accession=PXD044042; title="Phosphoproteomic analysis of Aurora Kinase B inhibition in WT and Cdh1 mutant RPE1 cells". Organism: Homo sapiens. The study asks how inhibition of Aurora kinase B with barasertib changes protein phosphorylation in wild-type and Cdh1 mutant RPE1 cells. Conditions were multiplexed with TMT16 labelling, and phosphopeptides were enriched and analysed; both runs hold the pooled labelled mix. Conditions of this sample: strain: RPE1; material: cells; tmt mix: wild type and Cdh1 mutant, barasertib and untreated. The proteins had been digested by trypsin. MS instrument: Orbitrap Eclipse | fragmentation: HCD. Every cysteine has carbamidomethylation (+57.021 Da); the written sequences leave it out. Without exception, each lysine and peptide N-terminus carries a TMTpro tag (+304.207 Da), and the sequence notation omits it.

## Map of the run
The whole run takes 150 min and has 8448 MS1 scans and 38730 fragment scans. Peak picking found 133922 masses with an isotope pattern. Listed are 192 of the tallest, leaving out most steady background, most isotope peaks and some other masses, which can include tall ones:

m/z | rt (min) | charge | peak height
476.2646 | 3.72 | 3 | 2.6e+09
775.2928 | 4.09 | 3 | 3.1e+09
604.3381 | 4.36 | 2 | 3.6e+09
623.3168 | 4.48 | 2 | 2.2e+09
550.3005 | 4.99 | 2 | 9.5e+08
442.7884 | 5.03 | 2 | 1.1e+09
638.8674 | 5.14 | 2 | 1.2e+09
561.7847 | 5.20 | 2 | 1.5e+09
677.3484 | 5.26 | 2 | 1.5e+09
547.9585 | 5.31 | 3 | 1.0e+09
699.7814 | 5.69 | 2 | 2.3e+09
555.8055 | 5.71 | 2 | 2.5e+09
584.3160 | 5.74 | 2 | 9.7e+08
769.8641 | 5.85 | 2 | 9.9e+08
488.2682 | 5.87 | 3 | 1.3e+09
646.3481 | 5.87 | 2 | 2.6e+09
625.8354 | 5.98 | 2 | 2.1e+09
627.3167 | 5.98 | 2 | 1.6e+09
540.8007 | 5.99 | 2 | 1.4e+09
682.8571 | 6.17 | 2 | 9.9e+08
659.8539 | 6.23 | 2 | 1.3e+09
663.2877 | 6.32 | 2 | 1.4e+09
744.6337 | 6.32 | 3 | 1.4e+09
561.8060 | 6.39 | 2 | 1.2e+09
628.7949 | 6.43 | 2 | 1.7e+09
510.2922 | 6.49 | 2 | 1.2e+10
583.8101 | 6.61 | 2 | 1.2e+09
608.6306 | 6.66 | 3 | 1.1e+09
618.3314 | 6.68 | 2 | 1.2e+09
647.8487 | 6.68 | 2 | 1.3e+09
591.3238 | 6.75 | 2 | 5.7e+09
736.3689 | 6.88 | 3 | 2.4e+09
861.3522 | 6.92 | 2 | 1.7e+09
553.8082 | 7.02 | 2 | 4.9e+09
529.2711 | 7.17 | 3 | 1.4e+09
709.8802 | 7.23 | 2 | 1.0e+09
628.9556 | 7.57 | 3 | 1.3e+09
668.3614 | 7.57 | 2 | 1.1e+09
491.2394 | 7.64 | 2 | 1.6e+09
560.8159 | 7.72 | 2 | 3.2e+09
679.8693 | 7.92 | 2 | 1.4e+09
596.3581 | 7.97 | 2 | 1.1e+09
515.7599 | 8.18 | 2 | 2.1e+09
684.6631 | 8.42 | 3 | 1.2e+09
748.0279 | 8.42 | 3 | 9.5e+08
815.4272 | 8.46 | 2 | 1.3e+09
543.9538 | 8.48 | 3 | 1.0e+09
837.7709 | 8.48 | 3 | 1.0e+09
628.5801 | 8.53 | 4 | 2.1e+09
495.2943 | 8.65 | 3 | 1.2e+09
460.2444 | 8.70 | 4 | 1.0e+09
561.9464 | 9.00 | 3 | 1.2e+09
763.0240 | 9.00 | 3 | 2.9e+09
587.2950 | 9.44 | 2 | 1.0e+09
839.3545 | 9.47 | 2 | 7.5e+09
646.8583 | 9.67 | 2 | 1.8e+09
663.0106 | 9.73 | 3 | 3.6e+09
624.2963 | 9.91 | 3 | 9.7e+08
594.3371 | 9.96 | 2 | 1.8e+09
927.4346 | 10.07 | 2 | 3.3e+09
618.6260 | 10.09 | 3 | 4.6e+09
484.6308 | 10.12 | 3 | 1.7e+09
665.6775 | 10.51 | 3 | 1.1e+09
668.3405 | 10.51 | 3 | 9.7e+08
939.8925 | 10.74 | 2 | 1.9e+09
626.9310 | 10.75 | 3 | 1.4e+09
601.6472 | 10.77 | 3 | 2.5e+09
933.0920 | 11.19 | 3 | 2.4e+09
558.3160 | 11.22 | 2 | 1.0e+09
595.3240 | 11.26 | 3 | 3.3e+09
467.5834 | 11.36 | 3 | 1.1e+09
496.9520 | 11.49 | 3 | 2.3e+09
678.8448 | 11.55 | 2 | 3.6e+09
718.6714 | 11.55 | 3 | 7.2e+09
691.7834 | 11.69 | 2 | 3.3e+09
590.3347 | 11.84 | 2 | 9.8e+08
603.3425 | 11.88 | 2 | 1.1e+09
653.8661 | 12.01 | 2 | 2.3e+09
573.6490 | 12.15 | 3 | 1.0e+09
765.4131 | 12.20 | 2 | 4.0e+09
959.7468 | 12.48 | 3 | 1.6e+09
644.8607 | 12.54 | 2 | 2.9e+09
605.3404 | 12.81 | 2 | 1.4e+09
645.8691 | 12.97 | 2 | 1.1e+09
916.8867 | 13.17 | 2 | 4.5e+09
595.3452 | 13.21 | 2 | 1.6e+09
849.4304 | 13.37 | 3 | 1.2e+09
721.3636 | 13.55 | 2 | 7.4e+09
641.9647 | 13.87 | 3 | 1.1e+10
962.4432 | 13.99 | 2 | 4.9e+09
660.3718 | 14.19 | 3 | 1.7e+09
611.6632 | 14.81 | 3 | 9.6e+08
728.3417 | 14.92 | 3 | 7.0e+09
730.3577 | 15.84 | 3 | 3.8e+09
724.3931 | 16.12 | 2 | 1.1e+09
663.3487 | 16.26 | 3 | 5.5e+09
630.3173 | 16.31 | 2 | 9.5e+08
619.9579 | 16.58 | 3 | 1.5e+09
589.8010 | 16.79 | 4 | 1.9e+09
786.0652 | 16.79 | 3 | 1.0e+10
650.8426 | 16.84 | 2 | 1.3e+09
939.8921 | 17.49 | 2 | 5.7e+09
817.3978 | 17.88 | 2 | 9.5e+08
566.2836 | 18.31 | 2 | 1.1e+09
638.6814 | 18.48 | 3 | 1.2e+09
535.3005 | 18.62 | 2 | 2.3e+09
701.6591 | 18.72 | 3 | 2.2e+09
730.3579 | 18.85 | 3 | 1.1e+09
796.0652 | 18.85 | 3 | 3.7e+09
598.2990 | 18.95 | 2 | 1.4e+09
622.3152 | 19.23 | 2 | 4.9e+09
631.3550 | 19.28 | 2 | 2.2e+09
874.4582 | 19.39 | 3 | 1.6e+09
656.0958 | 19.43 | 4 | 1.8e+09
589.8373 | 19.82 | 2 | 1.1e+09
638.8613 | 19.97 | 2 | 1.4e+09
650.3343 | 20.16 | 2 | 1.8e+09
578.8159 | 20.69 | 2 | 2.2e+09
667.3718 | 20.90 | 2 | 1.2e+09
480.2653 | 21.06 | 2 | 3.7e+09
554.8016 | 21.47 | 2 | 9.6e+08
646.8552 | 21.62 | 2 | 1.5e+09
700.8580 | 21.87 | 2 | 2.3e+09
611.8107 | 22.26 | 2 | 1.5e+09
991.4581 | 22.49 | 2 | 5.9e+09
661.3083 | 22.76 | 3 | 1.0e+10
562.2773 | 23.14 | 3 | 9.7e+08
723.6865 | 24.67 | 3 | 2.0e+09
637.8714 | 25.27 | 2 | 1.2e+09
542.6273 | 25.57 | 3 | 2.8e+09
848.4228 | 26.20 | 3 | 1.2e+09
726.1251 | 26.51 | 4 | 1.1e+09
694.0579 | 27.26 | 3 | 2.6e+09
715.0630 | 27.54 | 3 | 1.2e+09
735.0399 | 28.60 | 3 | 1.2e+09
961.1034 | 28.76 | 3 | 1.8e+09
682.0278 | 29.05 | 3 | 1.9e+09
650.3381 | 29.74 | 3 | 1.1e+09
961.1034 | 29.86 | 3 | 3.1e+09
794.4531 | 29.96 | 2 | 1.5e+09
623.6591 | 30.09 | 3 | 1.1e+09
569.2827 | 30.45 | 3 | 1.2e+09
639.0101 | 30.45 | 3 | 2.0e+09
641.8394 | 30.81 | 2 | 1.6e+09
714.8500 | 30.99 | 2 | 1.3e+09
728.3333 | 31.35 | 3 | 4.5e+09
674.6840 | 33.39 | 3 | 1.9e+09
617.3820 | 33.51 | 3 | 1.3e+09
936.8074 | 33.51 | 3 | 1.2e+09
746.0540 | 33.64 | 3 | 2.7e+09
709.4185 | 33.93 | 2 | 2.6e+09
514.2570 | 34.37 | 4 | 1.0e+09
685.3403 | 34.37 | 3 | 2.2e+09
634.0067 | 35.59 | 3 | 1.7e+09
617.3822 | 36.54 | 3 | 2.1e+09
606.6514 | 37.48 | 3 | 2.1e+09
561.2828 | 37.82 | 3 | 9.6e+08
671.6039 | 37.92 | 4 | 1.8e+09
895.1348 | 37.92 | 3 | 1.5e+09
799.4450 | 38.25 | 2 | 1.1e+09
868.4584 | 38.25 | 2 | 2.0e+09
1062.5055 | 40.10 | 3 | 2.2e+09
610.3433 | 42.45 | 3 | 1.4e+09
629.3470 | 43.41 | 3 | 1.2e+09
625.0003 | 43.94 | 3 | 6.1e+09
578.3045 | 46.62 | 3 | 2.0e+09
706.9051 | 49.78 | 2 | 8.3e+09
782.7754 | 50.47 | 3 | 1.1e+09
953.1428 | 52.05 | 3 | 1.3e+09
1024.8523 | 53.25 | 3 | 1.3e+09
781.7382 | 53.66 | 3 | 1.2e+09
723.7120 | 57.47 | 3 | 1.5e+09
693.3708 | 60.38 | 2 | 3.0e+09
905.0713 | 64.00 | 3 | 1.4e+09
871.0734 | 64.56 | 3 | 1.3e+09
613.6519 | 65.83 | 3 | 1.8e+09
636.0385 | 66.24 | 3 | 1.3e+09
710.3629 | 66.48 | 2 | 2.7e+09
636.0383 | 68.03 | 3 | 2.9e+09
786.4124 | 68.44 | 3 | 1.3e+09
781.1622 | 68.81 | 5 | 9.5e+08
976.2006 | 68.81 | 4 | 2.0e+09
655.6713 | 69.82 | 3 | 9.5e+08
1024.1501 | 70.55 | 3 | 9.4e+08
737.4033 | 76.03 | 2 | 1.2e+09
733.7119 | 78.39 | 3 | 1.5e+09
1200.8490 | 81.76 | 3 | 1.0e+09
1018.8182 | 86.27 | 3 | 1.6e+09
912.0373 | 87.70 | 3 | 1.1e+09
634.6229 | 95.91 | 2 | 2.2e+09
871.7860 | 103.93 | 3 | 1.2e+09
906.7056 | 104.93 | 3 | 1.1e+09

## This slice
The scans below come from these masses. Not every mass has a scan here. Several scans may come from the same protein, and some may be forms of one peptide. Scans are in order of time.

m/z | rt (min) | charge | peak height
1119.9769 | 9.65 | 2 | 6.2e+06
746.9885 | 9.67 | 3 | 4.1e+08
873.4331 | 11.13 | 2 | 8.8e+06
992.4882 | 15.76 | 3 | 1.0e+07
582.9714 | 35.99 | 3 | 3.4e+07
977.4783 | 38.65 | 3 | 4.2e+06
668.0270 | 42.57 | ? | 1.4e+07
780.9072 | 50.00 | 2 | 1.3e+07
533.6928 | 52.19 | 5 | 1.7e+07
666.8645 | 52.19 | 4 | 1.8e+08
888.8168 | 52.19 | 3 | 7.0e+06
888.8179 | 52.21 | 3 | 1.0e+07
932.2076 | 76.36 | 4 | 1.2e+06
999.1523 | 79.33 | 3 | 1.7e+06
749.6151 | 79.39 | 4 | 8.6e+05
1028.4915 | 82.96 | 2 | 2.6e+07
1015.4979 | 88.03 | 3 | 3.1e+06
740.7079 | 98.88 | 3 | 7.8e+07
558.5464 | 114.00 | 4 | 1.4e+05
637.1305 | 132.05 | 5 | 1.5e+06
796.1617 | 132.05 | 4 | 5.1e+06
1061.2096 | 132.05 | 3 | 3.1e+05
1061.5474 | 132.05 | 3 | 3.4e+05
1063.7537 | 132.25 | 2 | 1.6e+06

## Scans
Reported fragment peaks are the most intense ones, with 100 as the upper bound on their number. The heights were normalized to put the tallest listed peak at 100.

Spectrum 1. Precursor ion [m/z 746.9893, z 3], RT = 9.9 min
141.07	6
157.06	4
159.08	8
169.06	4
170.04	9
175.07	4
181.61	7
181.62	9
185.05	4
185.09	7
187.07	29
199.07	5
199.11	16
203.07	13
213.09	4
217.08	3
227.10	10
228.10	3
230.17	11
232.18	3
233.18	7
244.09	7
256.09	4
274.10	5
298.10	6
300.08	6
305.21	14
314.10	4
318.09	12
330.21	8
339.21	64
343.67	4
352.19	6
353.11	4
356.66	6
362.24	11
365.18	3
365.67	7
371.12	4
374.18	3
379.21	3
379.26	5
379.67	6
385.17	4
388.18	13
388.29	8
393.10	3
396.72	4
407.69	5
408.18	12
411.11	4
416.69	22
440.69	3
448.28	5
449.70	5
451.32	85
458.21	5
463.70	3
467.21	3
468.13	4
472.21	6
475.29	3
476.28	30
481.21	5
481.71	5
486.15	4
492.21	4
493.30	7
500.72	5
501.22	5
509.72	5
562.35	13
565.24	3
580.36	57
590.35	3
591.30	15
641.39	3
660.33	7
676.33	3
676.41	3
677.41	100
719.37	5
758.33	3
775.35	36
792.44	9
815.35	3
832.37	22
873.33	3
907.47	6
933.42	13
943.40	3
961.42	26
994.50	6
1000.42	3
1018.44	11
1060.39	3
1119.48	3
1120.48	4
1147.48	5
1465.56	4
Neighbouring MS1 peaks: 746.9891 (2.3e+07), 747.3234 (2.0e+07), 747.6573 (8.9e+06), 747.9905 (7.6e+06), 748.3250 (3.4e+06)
Call: GNDS(ph)DGEGESDDPEK
Reliability: 99%
Identified fragments: 159.08 int. GE-CO | 169.06 int. GE-H2O | 175.07 int. SD-CO | 185.05 int. SD-H2O | 185.09 int. DP-CO | 187.07 int. GE | 199.07 int. ES-H2O | 199.11 int. PE-CO | 203.07 int. SD | 213.09 int. DP | 217.08 int. ES | 227.10 int. PE | 244.09 int. GEG | 256.09 int. GES-H2O | 274.10 int. GES | 300.08 int. SDD-H2O | 305.21 cleaved tag | 318.09 int. SDD | 330.21 y3-H2O++ | 339.21 y3++ | 362.24 b1 | 396.72 y4++ | 448.28 a2 | 451.32 y1 | 476.28 b2 | 562.35 y2-H2O | 580.36 y2 | 591.30 b3 | 660.33 b4-H3PO4 | 677.41 y3 | 775.35 b5-H3PO4 | 792.44 y4 | 832.37 b6-H3PO4 | 873.33 b5 | 907.47 y5 | 961.42 b7-H3PO4 | 994.50 y6 | 1018.44 b8-H3PO4 | 1147.48 b9-H3PO4

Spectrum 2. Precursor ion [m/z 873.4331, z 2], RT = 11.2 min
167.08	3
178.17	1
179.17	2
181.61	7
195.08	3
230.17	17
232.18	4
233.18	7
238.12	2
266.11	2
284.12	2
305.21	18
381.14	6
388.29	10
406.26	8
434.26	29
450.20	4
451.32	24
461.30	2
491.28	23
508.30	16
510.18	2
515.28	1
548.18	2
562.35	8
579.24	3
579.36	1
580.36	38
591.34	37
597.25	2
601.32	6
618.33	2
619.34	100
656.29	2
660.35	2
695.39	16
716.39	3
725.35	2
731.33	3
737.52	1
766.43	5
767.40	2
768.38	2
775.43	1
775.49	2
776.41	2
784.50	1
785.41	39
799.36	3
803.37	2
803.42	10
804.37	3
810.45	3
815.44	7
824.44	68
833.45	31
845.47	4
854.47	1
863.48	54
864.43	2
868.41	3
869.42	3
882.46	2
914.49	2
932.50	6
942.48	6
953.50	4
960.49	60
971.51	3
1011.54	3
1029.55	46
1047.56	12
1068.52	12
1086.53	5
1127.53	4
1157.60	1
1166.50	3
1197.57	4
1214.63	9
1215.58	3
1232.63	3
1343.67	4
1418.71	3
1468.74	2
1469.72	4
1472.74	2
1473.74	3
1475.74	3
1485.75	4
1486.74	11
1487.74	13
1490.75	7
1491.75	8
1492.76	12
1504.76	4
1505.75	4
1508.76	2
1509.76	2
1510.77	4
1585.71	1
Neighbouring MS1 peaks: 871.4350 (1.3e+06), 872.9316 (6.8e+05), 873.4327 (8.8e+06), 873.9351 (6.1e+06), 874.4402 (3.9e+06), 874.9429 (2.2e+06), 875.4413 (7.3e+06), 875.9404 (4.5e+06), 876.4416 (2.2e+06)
Call: EGQPS(ph)PADEK
Reliability: 99%
Identified fragments: 284.12 int. PAD | 305.21 cleaved tag | 406.26 a1 | 434.26 b1 | 451.32 y1 | 491.28 b2 | 515.28 y7-H3PO4++ | 548.18 int. PS(ph)PAD | 562.35 y2-H2O | 580.36 y2 | 591.34 a3 | 601.32 b3-H2O | 619.34 b3 | 695.39 y3 | 716.39 b4 | 766.43 y4 | 785.41 b5-H3PO4 | 824.44 p-H3PO4++ | 845.47 y5-H2O | 863.48 y5 | 864.43 p-H2O++ | 882.46 b6-H3PO4 | 932.50 y6-H3PO4 | 953.50 b7-H3PO4 | 1029.55 y7-H3PO4 | 1068.52 b8-H3PO4 | 1127.53 y7 | 1157.60 y8-H3PO4 | 1166.50 b8 | 1197.57 b9-H3PO4 | 1214.63 y9-H3PO4

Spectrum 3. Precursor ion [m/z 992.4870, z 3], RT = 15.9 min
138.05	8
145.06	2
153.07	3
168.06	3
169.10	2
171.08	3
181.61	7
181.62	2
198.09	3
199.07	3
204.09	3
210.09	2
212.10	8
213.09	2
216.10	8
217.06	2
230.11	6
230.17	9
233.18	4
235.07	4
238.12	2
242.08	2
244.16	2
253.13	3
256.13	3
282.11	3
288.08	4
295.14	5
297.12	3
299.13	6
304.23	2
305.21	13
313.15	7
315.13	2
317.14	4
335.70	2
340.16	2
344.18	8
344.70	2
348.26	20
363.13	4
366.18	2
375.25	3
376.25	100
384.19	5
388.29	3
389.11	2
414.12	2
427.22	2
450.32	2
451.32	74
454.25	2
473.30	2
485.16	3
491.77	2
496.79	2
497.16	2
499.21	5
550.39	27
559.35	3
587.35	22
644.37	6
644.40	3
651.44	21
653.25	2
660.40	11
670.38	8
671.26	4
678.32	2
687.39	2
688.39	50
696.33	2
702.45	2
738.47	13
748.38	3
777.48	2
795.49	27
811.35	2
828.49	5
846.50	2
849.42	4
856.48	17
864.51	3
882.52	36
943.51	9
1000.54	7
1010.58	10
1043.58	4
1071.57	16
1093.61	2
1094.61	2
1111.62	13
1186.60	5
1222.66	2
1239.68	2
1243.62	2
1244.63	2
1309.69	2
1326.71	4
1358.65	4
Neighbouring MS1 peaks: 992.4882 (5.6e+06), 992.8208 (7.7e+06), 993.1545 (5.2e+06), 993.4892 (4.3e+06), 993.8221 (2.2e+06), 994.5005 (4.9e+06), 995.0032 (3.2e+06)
Call: no peptide assigned

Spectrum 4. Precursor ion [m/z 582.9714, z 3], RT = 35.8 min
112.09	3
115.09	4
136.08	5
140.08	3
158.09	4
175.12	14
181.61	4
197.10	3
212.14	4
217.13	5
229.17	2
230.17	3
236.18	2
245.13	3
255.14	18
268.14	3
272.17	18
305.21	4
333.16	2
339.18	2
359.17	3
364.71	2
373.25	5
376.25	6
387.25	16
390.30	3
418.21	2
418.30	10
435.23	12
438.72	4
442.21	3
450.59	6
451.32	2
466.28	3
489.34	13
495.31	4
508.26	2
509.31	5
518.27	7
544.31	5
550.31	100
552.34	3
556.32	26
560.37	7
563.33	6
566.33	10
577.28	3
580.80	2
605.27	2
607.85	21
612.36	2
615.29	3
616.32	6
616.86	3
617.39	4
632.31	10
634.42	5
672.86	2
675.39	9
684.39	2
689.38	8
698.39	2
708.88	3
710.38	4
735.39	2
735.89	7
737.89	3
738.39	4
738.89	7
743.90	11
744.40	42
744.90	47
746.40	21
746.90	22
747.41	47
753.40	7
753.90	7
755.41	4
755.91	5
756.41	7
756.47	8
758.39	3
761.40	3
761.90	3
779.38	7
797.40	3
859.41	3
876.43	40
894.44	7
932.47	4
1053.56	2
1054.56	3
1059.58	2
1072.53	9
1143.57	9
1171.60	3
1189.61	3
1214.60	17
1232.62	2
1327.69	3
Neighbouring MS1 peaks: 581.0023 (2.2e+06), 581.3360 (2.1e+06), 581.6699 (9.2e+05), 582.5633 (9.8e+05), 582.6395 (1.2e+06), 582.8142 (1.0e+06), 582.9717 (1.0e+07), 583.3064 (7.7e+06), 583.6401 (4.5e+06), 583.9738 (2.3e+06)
Call: LAAGRPFNT(ph)YPR
Reliability: 99%
Identified fragments: 112.09 Imm-R-NH3 | 136.08 Imm-Y | 158.09 y1-NH3 | 175.12 y1 | 217.13 int. PF-CO | 245.13 int. PF | 255.14 y2-NH3 | 272.17 y2 | 305.21 cleaved tag | 359.17 int. PFN | 387.25 b5++ | 390.30 a1 | 418.21 y3-NH3 | 418.30 b1 | 435.23 y3 | 438.72 y7-H3PO4++ | 489.34 b2 | 509.31 b7++ | 518.27 y4-H3PO4 | 550.31 p-H3PO4+++ | 560.37 b3 | 566.33 b8++ | 580.80 y10-H3PO4++ | 607.85 b9-H3PO4++ | 616.32 y11-H3PO4++ | 617.39 b4 | 632.31 y5-H3PO4 | 689.38 b10-H3PO4++ | 756.47 b5-NH3 | 779.38 y6-H3PO4 | 876.43 y7-H3PO4

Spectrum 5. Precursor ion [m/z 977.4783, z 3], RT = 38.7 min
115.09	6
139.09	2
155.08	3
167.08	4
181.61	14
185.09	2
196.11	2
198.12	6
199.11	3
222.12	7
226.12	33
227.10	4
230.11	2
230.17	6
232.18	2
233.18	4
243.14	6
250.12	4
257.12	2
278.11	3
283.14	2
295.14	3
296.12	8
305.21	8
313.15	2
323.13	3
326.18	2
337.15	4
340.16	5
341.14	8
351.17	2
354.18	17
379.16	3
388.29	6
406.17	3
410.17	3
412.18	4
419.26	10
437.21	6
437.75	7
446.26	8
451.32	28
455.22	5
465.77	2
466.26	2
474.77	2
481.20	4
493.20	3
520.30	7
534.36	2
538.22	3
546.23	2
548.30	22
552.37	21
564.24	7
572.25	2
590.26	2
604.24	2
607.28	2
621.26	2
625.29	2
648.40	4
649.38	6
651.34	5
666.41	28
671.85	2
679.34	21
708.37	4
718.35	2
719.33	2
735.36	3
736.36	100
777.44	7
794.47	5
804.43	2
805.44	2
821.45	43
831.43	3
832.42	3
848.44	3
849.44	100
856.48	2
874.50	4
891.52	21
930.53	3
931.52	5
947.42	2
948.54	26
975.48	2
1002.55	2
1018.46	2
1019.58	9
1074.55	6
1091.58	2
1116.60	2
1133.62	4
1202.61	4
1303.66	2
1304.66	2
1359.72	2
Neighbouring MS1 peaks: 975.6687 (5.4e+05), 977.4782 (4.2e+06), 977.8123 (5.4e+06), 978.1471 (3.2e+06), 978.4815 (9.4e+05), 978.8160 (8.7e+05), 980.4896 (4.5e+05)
Call: NEMGIPQQTTS(ph)PENAGPQNTK
Reliability: 85%
Could also be: NEMGIPQQTT(ph)SPENAGPQNTK (10%)
Same sequence; the site is what is uncertain.
Identified fragments for the first candidate: 155.08 int. GP | 198.12 int. PQ-CO | 199.11 int. PE-CO | 226.12 int. PQ | 227.10 int. PE | 230.11 int. QT | 257.12 int. QQ | 283.14 int. GPQ | 305.21 cleaved tag | 323.13 int. PEN-H2O | 340.16 int. PQN | 341.14 int. PEN | 354.18 int. PQQ | 412.18 int. PENA | 419.26 b1 | 437.75 y5-NH3++ | 446.26 y5++ | 451.32 y1 | 455.22 int. PQQT | 465.77 y6-H2O++ | 466.26 y6-NH3++ | 474.77 y6++ | 520.30 a2 | 534.36 y2-H2O | 548.30 b2 | 552.37 y2 | 648.40 y3-H2O | 649.38 y3-NH3 | 651.34 a3 | 666.41 y3 | 671.85 y10-NH3++ | 679.34 b3 | 708.37 a4 | 718.35 b4-H2O | 719.33 b4-NH3 | 736.36 b4 | 777.44 y4-NH3 | 794.47 y4 | 821.45 a5 | 831.43 b5-H2O | 832.42 b5-NH3 | 849.44 b5 | 874.50 y5-NH3 | 891.52 y5 | 930.53 y6-H2O | 931.52 y6-NH3 | 948.54 y6 | 1002.55 y7-NH3 | 1019.58 y7 | 1074.55 b7 | 1116.60 y8-NH3 | 1133.62 y8 | 1202.61 b8 | 1303.66 b9 | 1304.66 b9 M+1 | 1359.72 y10

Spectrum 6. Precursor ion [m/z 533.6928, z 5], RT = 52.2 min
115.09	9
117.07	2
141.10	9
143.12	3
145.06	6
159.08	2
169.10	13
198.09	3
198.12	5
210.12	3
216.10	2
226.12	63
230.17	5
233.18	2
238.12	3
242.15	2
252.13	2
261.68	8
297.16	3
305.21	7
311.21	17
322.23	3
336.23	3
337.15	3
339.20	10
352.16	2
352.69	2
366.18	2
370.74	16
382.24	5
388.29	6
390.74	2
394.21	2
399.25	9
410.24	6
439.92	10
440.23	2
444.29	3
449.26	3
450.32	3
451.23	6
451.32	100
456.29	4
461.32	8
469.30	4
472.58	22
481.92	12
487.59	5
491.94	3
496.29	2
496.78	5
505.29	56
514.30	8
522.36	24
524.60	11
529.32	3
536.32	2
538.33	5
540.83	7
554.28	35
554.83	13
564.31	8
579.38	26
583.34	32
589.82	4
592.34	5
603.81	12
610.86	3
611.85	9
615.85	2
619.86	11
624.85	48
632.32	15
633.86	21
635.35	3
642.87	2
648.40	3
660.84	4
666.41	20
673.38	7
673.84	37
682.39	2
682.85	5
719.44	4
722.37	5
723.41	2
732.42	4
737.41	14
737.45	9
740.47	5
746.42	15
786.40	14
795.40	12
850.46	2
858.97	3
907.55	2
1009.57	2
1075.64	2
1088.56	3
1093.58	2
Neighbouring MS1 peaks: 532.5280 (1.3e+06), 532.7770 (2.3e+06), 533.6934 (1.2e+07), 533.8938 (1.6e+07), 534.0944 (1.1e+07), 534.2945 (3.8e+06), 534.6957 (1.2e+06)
Call: RPLS(ph)GPDVGTPQPAGLASGAK
Reliability: 99%
Identified fragments: 117.07 int. SG-CO | 141.10 int. PA-CO | 145.06 int. SG | 159.08 int. GT | 169.10 int. PA | 198.09 int. ASG-H2O | 198.12 int. PQ-CO | 216.10 int. ASG | 226.12 int. PQ | 242.15 int. AGL | 261.68 y2++ | 297.16 int. QPA | 305.21 cleaved tag | 336.23 b3++ | 339.20 int. PAGL | 370.74 b4-H3PO4++ | 394.21 int. PQPA | 399.25 b5-H3PO4++ | 410.24 int. PAGLA | 451.23 int. PQPAG | 451.32 y1 | 461.32 b1 | 505.29 b7-H3PO4++ | 522.36 y2 | 529.32 y9-H2O++ | 538.33 y9++ | 554.28 b7++ | 554.83 b8-H3PO4++ | 564.31 int. PQPAGL | 579.38 y3 | 583.34 b9-H3PO4++ | 603.81 b8++ | 632.32 b9++ | 633.86 b10-H3PO4++ | 648.40 y4-H2O | 666.41 y4 | 673.84 b10-H2O++ | 682.39 b11-H3PO4++ | 682.85 b10++ | 719.44 y5-H2O | 722.37 b11-H2O++ | 737.45 y5 | 740.47 b4-H3PO4 | 746.42 b12-H3PO4++ | 786.40 b12-H2O++ | 795.40 b12++ | 858.97 b15-H3PO4++ | 907.55 y7 | 1009.57 b7-H3PO4 | 1075.64 y9

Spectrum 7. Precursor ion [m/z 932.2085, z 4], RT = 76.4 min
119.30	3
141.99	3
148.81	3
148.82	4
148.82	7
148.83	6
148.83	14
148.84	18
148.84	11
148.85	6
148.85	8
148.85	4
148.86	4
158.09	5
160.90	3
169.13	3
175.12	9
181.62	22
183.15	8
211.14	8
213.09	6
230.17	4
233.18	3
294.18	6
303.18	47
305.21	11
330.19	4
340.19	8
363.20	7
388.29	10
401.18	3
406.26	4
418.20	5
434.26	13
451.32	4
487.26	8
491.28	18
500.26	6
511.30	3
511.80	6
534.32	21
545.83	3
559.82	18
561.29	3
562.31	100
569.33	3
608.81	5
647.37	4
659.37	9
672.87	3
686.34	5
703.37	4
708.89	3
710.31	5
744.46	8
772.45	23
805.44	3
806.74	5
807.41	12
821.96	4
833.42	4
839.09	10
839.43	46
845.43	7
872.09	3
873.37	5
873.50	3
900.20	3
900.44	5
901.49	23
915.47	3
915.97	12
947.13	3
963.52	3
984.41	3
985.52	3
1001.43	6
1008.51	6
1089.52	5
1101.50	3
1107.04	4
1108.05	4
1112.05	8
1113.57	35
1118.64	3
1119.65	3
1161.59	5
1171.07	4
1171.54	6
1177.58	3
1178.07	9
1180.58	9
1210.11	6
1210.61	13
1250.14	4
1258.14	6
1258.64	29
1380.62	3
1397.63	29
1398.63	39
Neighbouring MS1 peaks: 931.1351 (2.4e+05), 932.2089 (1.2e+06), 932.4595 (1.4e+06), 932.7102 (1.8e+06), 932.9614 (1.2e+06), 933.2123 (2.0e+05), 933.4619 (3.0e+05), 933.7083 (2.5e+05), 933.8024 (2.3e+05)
Call: EGAPIEPDPPVS(ph)HWKPEAVQYYEDGAR
Reliability: 99%
Identified fragments: 158.09 y1-NH3 | 175.12 y1 | 183.15 int. PI-CO | 211.14 int. PI | 213.09 int. PD | 294.18 int. PPV | 303.18 y3 | 305.21 cleaved tag | 340.19 int. PIE | 401.18 y4-NH3 | 406.26 a1 | 418.20 y4 | 434.26 b1 | 491.28 b2 | 534.32 a3 | 562.31 b3 | 659.37 b4 | 710.31 y6 | 744.46 a5 | 772.45 b5 | 873.37 y7 | 873.50 a6 | 901.49 b6 | 915.47 y13++ | 984.41 y8-NH3 | 1001.43 y8 | 1008.51 y14++ | 1113.57 b8 | 1171.54 y10 | 1258.14 y19-H3PO4++ | 1397.63 y12 | 1398.63 y12 M+1

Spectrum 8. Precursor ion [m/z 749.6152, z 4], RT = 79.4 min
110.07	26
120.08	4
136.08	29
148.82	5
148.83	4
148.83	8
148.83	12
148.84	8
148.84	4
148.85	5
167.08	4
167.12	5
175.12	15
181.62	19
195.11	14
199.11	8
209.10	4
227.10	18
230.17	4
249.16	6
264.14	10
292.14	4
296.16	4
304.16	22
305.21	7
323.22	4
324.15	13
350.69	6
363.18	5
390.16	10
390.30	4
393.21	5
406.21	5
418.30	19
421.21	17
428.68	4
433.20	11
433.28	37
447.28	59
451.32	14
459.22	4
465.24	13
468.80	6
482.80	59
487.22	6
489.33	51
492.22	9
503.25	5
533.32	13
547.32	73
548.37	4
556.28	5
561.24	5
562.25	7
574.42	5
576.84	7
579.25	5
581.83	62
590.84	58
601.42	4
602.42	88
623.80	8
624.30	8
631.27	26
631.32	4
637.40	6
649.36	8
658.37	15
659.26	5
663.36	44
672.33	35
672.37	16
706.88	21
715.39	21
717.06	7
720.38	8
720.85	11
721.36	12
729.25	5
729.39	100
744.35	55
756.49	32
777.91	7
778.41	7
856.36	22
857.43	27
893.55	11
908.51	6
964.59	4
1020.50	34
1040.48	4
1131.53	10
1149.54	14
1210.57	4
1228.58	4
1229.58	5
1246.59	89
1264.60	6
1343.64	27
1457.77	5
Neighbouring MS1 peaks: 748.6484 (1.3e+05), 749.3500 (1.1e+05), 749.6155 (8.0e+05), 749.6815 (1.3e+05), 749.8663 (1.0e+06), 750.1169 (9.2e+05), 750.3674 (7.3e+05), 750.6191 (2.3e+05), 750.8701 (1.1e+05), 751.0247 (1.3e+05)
Call: LALPGHAESYNPPPEYLLS(ph)EEER
Reliability: 99%
Identified fragments: 110.07 Imm-H | 136.08 Imm-Y | 167.12 int. PP-CO | 175.12 y1 | 195.11 int. PP | 199.11 int. PE-CO | 209.10 int. HA | 227.10 int. PE | 292.14 int. PGH | 304.16 y2 | 305.21 cleaved tag | 324.15 int. PPE | 363.18 int. PGHA | 390.16 int. PEY | 390.30 a1 | 406.21 int. NPPP | 418.30 b1 | 421.21 int. PPPE | 433.20 y3 | 447.28 b6++ | 482.80 b7++ | 487.22 int. PPEY | 489.33 b2 | 492.22 int. PGHAE | 503.25 int. PEYL | 547.32 b8++ | 562.25 y4 | 574.42 a3 | 579.25 int. PGHAES | 581.83 b9-H2O++ | 590.84 b9++ | 602.42 b3 | 623.80 y10-H3PO4++ | 624.30 y10-H3PO4++ M+1 | 631.27 y5-H3PO4 | 663.36 b10-H2O++ | 672.33 y11-H3PO4++ | 672.37 b10++ | 720.38 b11-H2O++ | 720.85 y12-H3PO4++ | 721.36 y12-H3PO4++ M+1 | 729.25 y5 | 729.39 b11++ | 744.35 y6-H3PO4 | 756.49 b5 | 777.91 b12++ | 778.41 b12++ M+1 | 857.43 y7-H3PO4 | 893.55 b6 | 964.59 b7 | 1020.50 y8-H3PO4 | 1149.54 y9-H3PO4 | 1246.59 y10-H3PO4 | 1343.64 y11-H3PO4 | 1457.77 b11

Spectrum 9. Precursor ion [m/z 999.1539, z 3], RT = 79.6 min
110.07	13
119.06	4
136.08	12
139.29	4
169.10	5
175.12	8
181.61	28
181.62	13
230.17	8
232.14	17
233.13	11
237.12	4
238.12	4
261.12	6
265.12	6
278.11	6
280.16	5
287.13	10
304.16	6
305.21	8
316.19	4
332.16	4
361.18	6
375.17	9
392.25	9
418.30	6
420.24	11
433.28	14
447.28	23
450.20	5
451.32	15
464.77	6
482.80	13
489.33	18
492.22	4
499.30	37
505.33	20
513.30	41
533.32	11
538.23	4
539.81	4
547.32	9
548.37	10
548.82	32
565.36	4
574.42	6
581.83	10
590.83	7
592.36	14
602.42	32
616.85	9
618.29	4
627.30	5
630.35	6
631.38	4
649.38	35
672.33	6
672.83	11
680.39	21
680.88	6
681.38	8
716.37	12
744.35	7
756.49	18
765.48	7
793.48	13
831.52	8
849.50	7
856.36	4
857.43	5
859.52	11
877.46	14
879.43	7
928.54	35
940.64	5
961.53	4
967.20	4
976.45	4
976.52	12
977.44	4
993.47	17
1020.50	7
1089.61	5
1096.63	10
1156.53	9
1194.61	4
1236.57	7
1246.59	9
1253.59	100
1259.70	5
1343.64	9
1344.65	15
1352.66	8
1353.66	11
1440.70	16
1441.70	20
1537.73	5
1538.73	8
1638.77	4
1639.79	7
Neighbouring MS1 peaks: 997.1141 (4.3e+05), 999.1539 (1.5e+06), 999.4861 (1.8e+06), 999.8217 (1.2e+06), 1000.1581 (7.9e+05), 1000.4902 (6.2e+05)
The same neutral mass as scan 8, at another charge and at about the same time. Recurring here: scan 8's b3, b5, b6++, b7++, b8++, b9++, y1 and y2.
Call: LALPGHAESYNPPPEYLLS(ph)EEER
Reliability: 99%
Identified fragments: 110.07 Imm-H | 136.08 Imm-Y | 175.12 y1 | 287.13 y2-NH3 | 304.16 y2 | 305.21 cleaved tag | 375.17 int. YNP | 418.30 b1 | 447.28 b6++ | 482.80 b7++ | 489.33 b2 | 492.22 int. PGHAE | 547.32 b8++ | 574.42 a3 | 581.83 b9-H2O++ | 590.83 b9++ | 602.42 b3 | 672.33 y11-H3PO4++ | 744.35 y6-H3PO4 | 756.49 b5 | 857.43 y7-H3PO4 | 993.47 p-NH3+++ | 1020.50 y8-H3PO4 | 1246.59 y10-H3PO4 | 1343.64 y11-H3PO4 | 1440.70 y12-H3PO4 | 1441.70 y12-H3PO4 M+1

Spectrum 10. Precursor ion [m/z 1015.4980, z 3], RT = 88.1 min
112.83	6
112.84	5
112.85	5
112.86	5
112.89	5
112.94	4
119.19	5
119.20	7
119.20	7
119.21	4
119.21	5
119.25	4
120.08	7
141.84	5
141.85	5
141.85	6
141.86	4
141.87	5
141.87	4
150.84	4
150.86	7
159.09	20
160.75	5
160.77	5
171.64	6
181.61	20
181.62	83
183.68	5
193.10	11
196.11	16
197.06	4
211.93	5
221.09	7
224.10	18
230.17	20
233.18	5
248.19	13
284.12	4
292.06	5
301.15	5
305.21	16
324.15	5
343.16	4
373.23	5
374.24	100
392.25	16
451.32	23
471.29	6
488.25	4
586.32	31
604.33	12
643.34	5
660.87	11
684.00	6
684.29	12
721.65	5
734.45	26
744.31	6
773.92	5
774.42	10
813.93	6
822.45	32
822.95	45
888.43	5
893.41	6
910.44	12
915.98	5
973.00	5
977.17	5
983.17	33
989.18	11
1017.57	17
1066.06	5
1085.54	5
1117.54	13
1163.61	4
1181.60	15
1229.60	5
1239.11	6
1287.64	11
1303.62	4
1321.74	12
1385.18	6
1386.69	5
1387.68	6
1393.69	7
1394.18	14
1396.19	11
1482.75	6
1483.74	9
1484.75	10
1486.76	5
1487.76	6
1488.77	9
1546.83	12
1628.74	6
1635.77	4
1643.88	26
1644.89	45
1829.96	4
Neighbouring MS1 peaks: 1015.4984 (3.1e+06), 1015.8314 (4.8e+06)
Call: none found

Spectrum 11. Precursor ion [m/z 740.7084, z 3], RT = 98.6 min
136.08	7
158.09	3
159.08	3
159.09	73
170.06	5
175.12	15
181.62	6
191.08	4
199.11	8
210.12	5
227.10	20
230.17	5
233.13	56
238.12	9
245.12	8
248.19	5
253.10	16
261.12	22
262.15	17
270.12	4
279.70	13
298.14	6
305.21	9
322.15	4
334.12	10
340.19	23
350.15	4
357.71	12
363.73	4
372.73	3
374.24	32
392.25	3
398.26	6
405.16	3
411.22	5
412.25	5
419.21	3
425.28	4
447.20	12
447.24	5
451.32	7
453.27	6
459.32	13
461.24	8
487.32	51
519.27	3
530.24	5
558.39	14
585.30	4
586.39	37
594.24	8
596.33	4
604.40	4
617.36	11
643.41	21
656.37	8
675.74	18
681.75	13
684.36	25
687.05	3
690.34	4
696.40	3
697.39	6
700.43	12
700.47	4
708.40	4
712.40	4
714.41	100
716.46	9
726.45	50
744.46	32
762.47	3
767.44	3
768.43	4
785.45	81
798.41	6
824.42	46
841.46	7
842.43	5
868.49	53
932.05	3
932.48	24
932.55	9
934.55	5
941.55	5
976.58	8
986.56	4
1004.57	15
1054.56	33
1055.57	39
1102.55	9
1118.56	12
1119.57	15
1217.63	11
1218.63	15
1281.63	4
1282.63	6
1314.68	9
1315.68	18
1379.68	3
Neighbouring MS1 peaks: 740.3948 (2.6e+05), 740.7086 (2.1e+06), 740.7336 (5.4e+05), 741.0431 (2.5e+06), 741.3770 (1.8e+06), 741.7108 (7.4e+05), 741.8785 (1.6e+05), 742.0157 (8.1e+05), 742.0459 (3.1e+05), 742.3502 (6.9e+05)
Call: S(ph)LVGTPYWM(ox)APELISR
Reliability: 99%
Identified fragments: 136.08 Imm-Y | 158.09 y1-NH3 | 159.08 int. GT | 159.09 Imm-W | 175.12 y1 | 199.11 int. TP | 227.10 int. PE | 233.13 int. PY-CO | 245.12 y2-NH3 | 261.12 int. PY | 262.15 y2 | 298.14 int. APE | 305.21 cleaved tag | 322.15 int. YW-CO | 334.12 int. WM(ox) | 340.19 int. PEL | 350.15 int. YW | 357.71 y6++ | 405.16 int. WM(ox)A | 411.22 int. APEL | 447.20 int. PYW | 453.27 int. PELI | 487.32 b2-H3PO4 | 585.30 b2 | 586.39 b3-H3PO4 | 594.24 int. PYWM(ox) | 617.36 y5 | 643.41 b4-H3PO4 | 656.37 a3 | 684.36 b3 | 696.40 y6-H2O | 697.39 y6-NH3 | 714.41 y6 | 744.46 b5-H3PO4 | 767.44 y7-H2O | 768.43 y7-NH3 | 785.45 y7 | 824.42 b5-H2O | 842.43 b5 | 868.49 y8-CH4SO | 932.48 y8 | 1004.57 b7-H3PO4 | 1054.56 y9-CH4SO | 1055.57 y9-CH4SO M+1 | 1102.55 b7 | 1118.56 y9 | 1119.57 y9 M+1 | 1217.63 y10-CH4SO | 1218.63 y10-CH4SO M+1 | 1281.63 y10 | 1282.63 y10 M+1 | 1314.68 y11-CH4SO

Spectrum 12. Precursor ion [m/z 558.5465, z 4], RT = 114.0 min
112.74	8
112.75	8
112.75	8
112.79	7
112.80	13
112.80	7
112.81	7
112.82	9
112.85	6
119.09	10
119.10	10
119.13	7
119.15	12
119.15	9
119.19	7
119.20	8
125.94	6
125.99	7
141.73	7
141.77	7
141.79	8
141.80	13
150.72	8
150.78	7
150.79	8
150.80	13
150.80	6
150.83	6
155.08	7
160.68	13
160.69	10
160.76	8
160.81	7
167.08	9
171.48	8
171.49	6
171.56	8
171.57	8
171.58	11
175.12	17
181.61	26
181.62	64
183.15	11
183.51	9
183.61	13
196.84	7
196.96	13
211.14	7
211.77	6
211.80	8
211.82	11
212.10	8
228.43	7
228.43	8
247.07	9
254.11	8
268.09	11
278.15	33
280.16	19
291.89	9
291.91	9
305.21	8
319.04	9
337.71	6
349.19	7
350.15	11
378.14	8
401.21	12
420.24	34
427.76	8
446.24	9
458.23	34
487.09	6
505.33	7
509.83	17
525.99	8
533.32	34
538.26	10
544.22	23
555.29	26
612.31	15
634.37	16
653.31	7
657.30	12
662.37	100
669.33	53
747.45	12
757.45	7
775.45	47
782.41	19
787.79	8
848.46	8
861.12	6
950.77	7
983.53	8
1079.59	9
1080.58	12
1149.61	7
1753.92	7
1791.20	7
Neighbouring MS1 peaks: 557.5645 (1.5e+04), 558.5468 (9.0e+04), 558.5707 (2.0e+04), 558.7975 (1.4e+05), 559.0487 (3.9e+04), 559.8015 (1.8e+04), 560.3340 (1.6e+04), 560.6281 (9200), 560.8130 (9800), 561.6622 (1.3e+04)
Call: DLELPLS(ph)PSLLGGPGPER
Reliability: 95%
Identified fragments: 175.12 y1 | 212.10 int. GGP | 278.15 y5++ | 305.21 cleaved tag | 378.14 int. PLS(ph) | 401.21 y3 | 420.24 b1 | 458.23 y4 | 505.33 a2 | 533.32 b2 | 538.26 y5-NH3 | 555.29 y5 | 612.31 y6 | 634.37 a3 | 662.37 b3 | 669.33 y7 | 747.45 a4 | 757.45 b4-H2O | 775.45 b4 | 782.41 y8 | 1079.59 y11

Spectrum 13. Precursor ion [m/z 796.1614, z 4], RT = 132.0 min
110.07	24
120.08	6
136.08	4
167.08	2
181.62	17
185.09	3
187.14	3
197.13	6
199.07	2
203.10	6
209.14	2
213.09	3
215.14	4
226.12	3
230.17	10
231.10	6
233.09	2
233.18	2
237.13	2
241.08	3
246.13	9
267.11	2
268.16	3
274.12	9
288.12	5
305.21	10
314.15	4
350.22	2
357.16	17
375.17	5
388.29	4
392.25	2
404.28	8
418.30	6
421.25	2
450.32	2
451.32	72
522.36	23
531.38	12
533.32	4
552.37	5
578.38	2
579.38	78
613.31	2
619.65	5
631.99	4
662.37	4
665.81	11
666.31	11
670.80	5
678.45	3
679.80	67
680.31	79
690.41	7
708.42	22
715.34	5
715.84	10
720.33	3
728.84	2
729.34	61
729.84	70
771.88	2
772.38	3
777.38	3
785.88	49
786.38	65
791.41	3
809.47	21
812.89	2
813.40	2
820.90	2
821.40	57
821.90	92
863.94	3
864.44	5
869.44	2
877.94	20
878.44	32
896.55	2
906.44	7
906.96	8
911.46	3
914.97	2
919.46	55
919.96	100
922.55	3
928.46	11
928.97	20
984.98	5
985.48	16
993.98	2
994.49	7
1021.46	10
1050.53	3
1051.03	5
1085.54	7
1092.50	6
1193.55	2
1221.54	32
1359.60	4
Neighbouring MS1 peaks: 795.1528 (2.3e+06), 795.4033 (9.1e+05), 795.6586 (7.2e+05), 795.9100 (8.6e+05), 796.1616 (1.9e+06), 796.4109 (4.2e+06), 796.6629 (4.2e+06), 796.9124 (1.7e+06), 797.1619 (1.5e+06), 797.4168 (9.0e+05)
Call: VEEEDDAEHVLALTMLCLTEGAK
Reliability: 99%
Identified fragments: 110.07 Imm-H | 187.14 int. LT-CO | 197.13 int. LT-H2O | 203.10 int. TE-CO | 209.14 int. HV-CO | 213.09 int. TE-H2O | 215.14 int. LT | 231.10 int. TE | 233.09 int. TM | 237.13 int. HV | 246.13 int. LC-CO | 267.11 int. EH | 274.12 int. LC | 288.12 int. TEG | 305.21 cleaved tag | 350.22 int. HVL | 357.16 int. CLT-H2O | 375.17 int. CLT | 404.28 b1 | 421.25 int. HVLA | 451.32 y1 | 522.36 y2 | 533.32 b2 | 579.38 y3 | 662.37 b3 | 670.80 b9-H2O++ | 679.80 b9++ | 680.31 b9++ M+1 | 690.41 y4-H2O | 708.42 y4 | 720.33 b10-H2O++ | 729.34 b10++ | 729.84 b10++ M+1 | 785.88 b11++ | 786.38 b11++ M+1 | 791.41 b4 | 809.47 y5 | 821.40 b12++ | 821.90 b12++ M+1 | 877.94 b13++ | 878.44 a5 | 906.44 b5 | 919.46 b14-H2O++ | 919.96 b14-H2O++ M+1 | 922.55 y6 | 928.46 b14++ | 928.97 b14++ M+1 | 984.98 b15-H2O++ | 993.98 b15++ | 1021.46 b6 | 1050.53 b16++ | 1051.03 b16++ M+1 | 1092.50 b7 | 1193.55 a8 | 1221.54 b8

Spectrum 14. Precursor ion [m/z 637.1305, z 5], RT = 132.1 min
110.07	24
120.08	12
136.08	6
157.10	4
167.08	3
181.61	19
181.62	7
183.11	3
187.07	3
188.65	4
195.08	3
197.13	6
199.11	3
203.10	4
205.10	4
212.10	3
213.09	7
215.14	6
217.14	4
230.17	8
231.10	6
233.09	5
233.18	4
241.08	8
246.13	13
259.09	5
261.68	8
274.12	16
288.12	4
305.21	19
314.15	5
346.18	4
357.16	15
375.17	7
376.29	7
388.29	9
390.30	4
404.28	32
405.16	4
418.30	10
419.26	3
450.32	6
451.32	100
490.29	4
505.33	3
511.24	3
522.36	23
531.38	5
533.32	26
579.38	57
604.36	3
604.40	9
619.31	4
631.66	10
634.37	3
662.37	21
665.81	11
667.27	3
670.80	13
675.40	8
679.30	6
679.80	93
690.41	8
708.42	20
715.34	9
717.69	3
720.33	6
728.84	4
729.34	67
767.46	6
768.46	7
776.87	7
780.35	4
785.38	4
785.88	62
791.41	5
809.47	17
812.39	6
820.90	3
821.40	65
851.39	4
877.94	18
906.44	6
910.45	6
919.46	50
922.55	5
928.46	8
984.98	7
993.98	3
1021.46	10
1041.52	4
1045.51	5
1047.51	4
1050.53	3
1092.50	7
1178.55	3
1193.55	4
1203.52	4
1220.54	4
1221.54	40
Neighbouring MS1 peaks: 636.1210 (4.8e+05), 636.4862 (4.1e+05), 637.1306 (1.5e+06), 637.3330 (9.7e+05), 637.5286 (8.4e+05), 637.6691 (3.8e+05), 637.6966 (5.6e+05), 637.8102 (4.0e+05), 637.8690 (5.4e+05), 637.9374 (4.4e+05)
Same neutral mass as scan 13, in a different charge state and at about the same time. Recurring here: that scan's b15++, b16++, y1, y2, y3, y4, y5 and y6.
Call: VEEEDDAEHVLALTMLCLTEGAK
Reliability: 99%
Identified fragments: 110.07 Imm-H | 187.07 int. DA | 197.13 int. LT-H2O | 203.10 int. TE-CO | 205.10 int. TM-CO | 213.09 int. TE-H2O | 215.14 int. LT | 231.10 int. TE | 233.09 int. TM | 241.08 int. EE-H2O | 246.13 int. LC-CO | 259.09 int. EE | 261.68 y2++ | 274.12 int. LC | 288.12 int. TEG | 305.21 cleaved tag | 346.18 int. LTM | 357.16 int. CLT-H2O | 375.17 int. CLT | 376.29 a1 | 404.28 b1 | 405.16 int. MLC | 451.32 y1 | 505.33 a2 | 522.36 y2 | 533.32 b2 | 579.38 y3 | 634.37 a3 | 662.37 b3 | 670.80 b9-H2O++ | 679.80 b9++ | 690.41 y4-H2O | 708.42 y4 | 720.33 b10-H2O++ | 729.34 b10++ | 776.87 b11-H2O++ | 785.88 b11++ | 791.41 b4 | 809.47 y5 | 812.39 b12-H2O++ | 821.40 b12++ | 877.94 b13++ | 906.44 b5 | 919.46 b14-H2O++ | 922.55 y6 | 928.46 b14++ | 984.98 b15-H2O++ | 993.98 b15++ | 1021.46 b6 | 1041.52 b16-H2O++ | 1050.53 b16++ | 1092.50 b7 | 1193.55 a8 | 1203.52 b8-H2O | 1221.54 b8

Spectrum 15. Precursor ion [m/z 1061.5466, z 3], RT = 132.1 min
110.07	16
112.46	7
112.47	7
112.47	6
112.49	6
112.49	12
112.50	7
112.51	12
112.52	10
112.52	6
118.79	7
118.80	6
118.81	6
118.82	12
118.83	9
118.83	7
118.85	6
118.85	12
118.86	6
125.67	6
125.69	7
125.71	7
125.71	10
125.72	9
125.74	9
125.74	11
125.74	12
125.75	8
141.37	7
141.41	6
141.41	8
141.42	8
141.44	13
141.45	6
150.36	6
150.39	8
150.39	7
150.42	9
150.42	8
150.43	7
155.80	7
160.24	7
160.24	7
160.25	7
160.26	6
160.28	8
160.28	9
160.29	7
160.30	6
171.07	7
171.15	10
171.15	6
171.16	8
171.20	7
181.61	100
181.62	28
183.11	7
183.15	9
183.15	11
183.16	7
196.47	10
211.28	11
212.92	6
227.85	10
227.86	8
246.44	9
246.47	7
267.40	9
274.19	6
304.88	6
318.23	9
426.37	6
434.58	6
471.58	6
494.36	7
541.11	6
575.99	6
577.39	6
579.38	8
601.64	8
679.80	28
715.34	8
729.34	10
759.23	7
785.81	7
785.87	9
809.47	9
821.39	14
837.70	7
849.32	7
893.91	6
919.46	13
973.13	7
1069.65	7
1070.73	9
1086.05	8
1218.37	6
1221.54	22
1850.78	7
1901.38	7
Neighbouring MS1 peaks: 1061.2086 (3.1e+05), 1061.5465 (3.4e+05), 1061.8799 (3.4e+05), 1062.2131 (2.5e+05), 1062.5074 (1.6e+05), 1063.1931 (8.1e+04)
Call: VEEEDDAEHVLALTMLCLTEGAK as its M+1 isotope
Reliability: 75%
Identified fragments: 110.07 Imm-H | 579.38 y3 | 679.80 b9++ | 729.34 b10++ | 785.87 b11++ | 809.47 y5 | 821.39 b12++ | 919.46 b14-H2O++ | 1221.54 b8

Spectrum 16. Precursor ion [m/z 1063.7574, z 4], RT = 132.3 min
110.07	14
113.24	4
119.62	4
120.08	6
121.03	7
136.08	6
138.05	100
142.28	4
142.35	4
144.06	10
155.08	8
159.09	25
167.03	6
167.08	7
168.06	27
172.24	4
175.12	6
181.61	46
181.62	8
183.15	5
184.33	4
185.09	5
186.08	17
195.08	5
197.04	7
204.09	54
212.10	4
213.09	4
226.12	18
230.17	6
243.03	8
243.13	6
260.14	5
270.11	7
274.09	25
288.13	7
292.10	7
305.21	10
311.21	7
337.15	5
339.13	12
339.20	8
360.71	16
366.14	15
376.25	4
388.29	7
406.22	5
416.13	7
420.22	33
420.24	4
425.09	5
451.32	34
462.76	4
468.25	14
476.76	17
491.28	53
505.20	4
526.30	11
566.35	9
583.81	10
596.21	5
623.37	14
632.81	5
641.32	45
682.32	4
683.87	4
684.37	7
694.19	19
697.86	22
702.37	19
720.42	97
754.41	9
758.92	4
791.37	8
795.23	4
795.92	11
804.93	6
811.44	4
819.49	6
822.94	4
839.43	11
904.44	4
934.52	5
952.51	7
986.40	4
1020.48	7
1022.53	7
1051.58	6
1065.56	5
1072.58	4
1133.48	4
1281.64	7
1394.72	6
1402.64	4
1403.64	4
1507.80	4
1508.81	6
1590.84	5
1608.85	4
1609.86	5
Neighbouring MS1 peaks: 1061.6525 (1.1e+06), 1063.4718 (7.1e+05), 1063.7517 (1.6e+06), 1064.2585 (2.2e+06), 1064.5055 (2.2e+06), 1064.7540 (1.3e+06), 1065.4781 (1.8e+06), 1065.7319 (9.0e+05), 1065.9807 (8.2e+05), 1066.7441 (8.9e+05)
Call: ADPNHLVDDLLTPCS(ph)PGDPGAIEMTWMDVPGDK
Reliability: 85%
Could also be: ADPNHLVDDLLTPCSPGDPGAIEMT(ph)WMDVPGDK (10%); ADPNHLVDDLLT(ph)PCSPGDPGAIEMTWMDVPGDK (5%)
Same sequence; the site is what is uncertain.
Identified fragments for the first candidate: 110.07 Imm-H | 155.08 int. PG | 159.09 Imm-W | 185.09 int. DP-CO | 212.10 int. PN | 213.09 int. DP | 226.12 int. PGA | 243.13 int. IE | 260.14 int. TW-CO | 270.11 int. PGD | 288.13 int. TW | 305.21 cleaved tag | 339.20 int. PGAI | 360.71 y4++ | 376.25 b1 | 420.22 b5++ | 425.09 int. PCS(ph) | 451.32 y1 | 468.25 b6-NH3++ | 476.76 b6++ | 491.28 b2 | 526.30 b7++ | 566.35 y2 | 583.81 b8++ | 623.37 y3 | 632.81 b9-NH3++ | 641.32 b9++ | 684.37 b4-H2O | 694.19 int. PCS(ph)PGD | 697.86 b10++ | 702.37 b4 | 720.42 y4 | 754.41 b11++ | 795.92 b12-H2O++ | 804.93 b12++ | 811.44 a5 | 819.49 y5 | 839.43 b5 | 934.52 y6 | 952.51 b6 | 1051.58 b7 | 1065.56 y7 | 1281.64 b9 | 1394.72 b10 | 1507.80 b11 | 1508.81 b11 M+1 | 1590.84 b12-H2O | 1608.85 b12 | 1609.86 b12 M+1

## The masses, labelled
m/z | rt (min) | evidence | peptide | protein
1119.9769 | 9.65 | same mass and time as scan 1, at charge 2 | GNDS(ph)DGEGESDDPEK | VPS4B
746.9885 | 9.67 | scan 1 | GNDS(ph)DGEGESDDPEK | VPS4B
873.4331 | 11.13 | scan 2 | EGQPS(ph)PADEK | VPS4B
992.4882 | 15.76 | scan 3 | unknown | -
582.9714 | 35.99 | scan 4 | LAAGRPFNT(ph)YPR | PAK4
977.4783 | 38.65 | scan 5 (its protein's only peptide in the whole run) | NEMGIPQQTTS(ph)PENAGPQNTK (site uncertain) | DLGAP5 (rests on one peptide)
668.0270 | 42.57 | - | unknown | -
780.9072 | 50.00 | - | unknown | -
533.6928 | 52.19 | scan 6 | RPLS(ph)GPDVGTPQPAGLASGAK | PAK4
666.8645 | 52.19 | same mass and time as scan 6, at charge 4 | RPLS(ph)GPDVGTPQPAGLASGAK | PAK4
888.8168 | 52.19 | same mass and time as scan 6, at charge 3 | RPLS(ph)GPDVGTPQPAGLASGAK | PAK4
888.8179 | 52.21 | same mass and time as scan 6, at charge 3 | RPLS(ph)GPDVGTPQPAGLASGAK | PAK4
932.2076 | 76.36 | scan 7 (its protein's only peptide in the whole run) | EGAPIEPDPPVS(ph)HWKPEAVQYYEDGAR | PGAM5 (rests on one peptide)
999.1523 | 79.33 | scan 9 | LALPGHAESYNPPPEYLLS(ph)EEER | BOP1
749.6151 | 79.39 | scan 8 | LALPGHAESYNPPPEYLLS(ph)EEER | BOP1
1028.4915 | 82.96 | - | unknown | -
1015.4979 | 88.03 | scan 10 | unknown | -
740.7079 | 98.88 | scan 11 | S(ph)LVGTPYWM(ox)APELISR | PAK4
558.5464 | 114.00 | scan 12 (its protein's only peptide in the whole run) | DLELPLS(ph)PSLLGGPGPER | ELK1 (rests on one peptide)
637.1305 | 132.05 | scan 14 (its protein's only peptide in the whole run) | VEEEDDAEHVLALTMLCLTEGAK | NPM3 (rests on one peptide)
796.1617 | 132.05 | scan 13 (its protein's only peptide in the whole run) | VEEEDDAEHVLALTMLCLTEGAK | NPM3 (rests on one peptide)
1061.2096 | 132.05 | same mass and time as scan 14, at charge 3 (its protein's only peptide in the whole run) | VEEEDDAEHVLALTMLCLTEGAK | NPM3 (rests on one peptide)
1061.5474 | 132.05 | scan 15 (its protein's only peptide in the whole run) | VEEEDDAEHVLALTMLCLTEGAK as its M+1 isotope (uncertain) | NPM3, if the peptide is right (rests on one peptide)
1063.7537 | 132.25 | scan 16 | ADPNHLVDDLLTPCS(ph)PGDPGAIEMTWMDVPGDK (site uncertain) | VPS4B

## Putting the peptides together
- Scans 1, 2 and 16: 3 peptides of Vacuolar protein sorting-associated protein 4B (VPS4B, O75351). These scans cover residues 89-113 and 371-403 of its 444 residues.
- Scans 4, 6 and 11: 3 peptides of Serine/threonine-protein kinase PAK 4 (PAK4, O96013). These scans cover residues 178-210 and 474-489 of its 591 residues.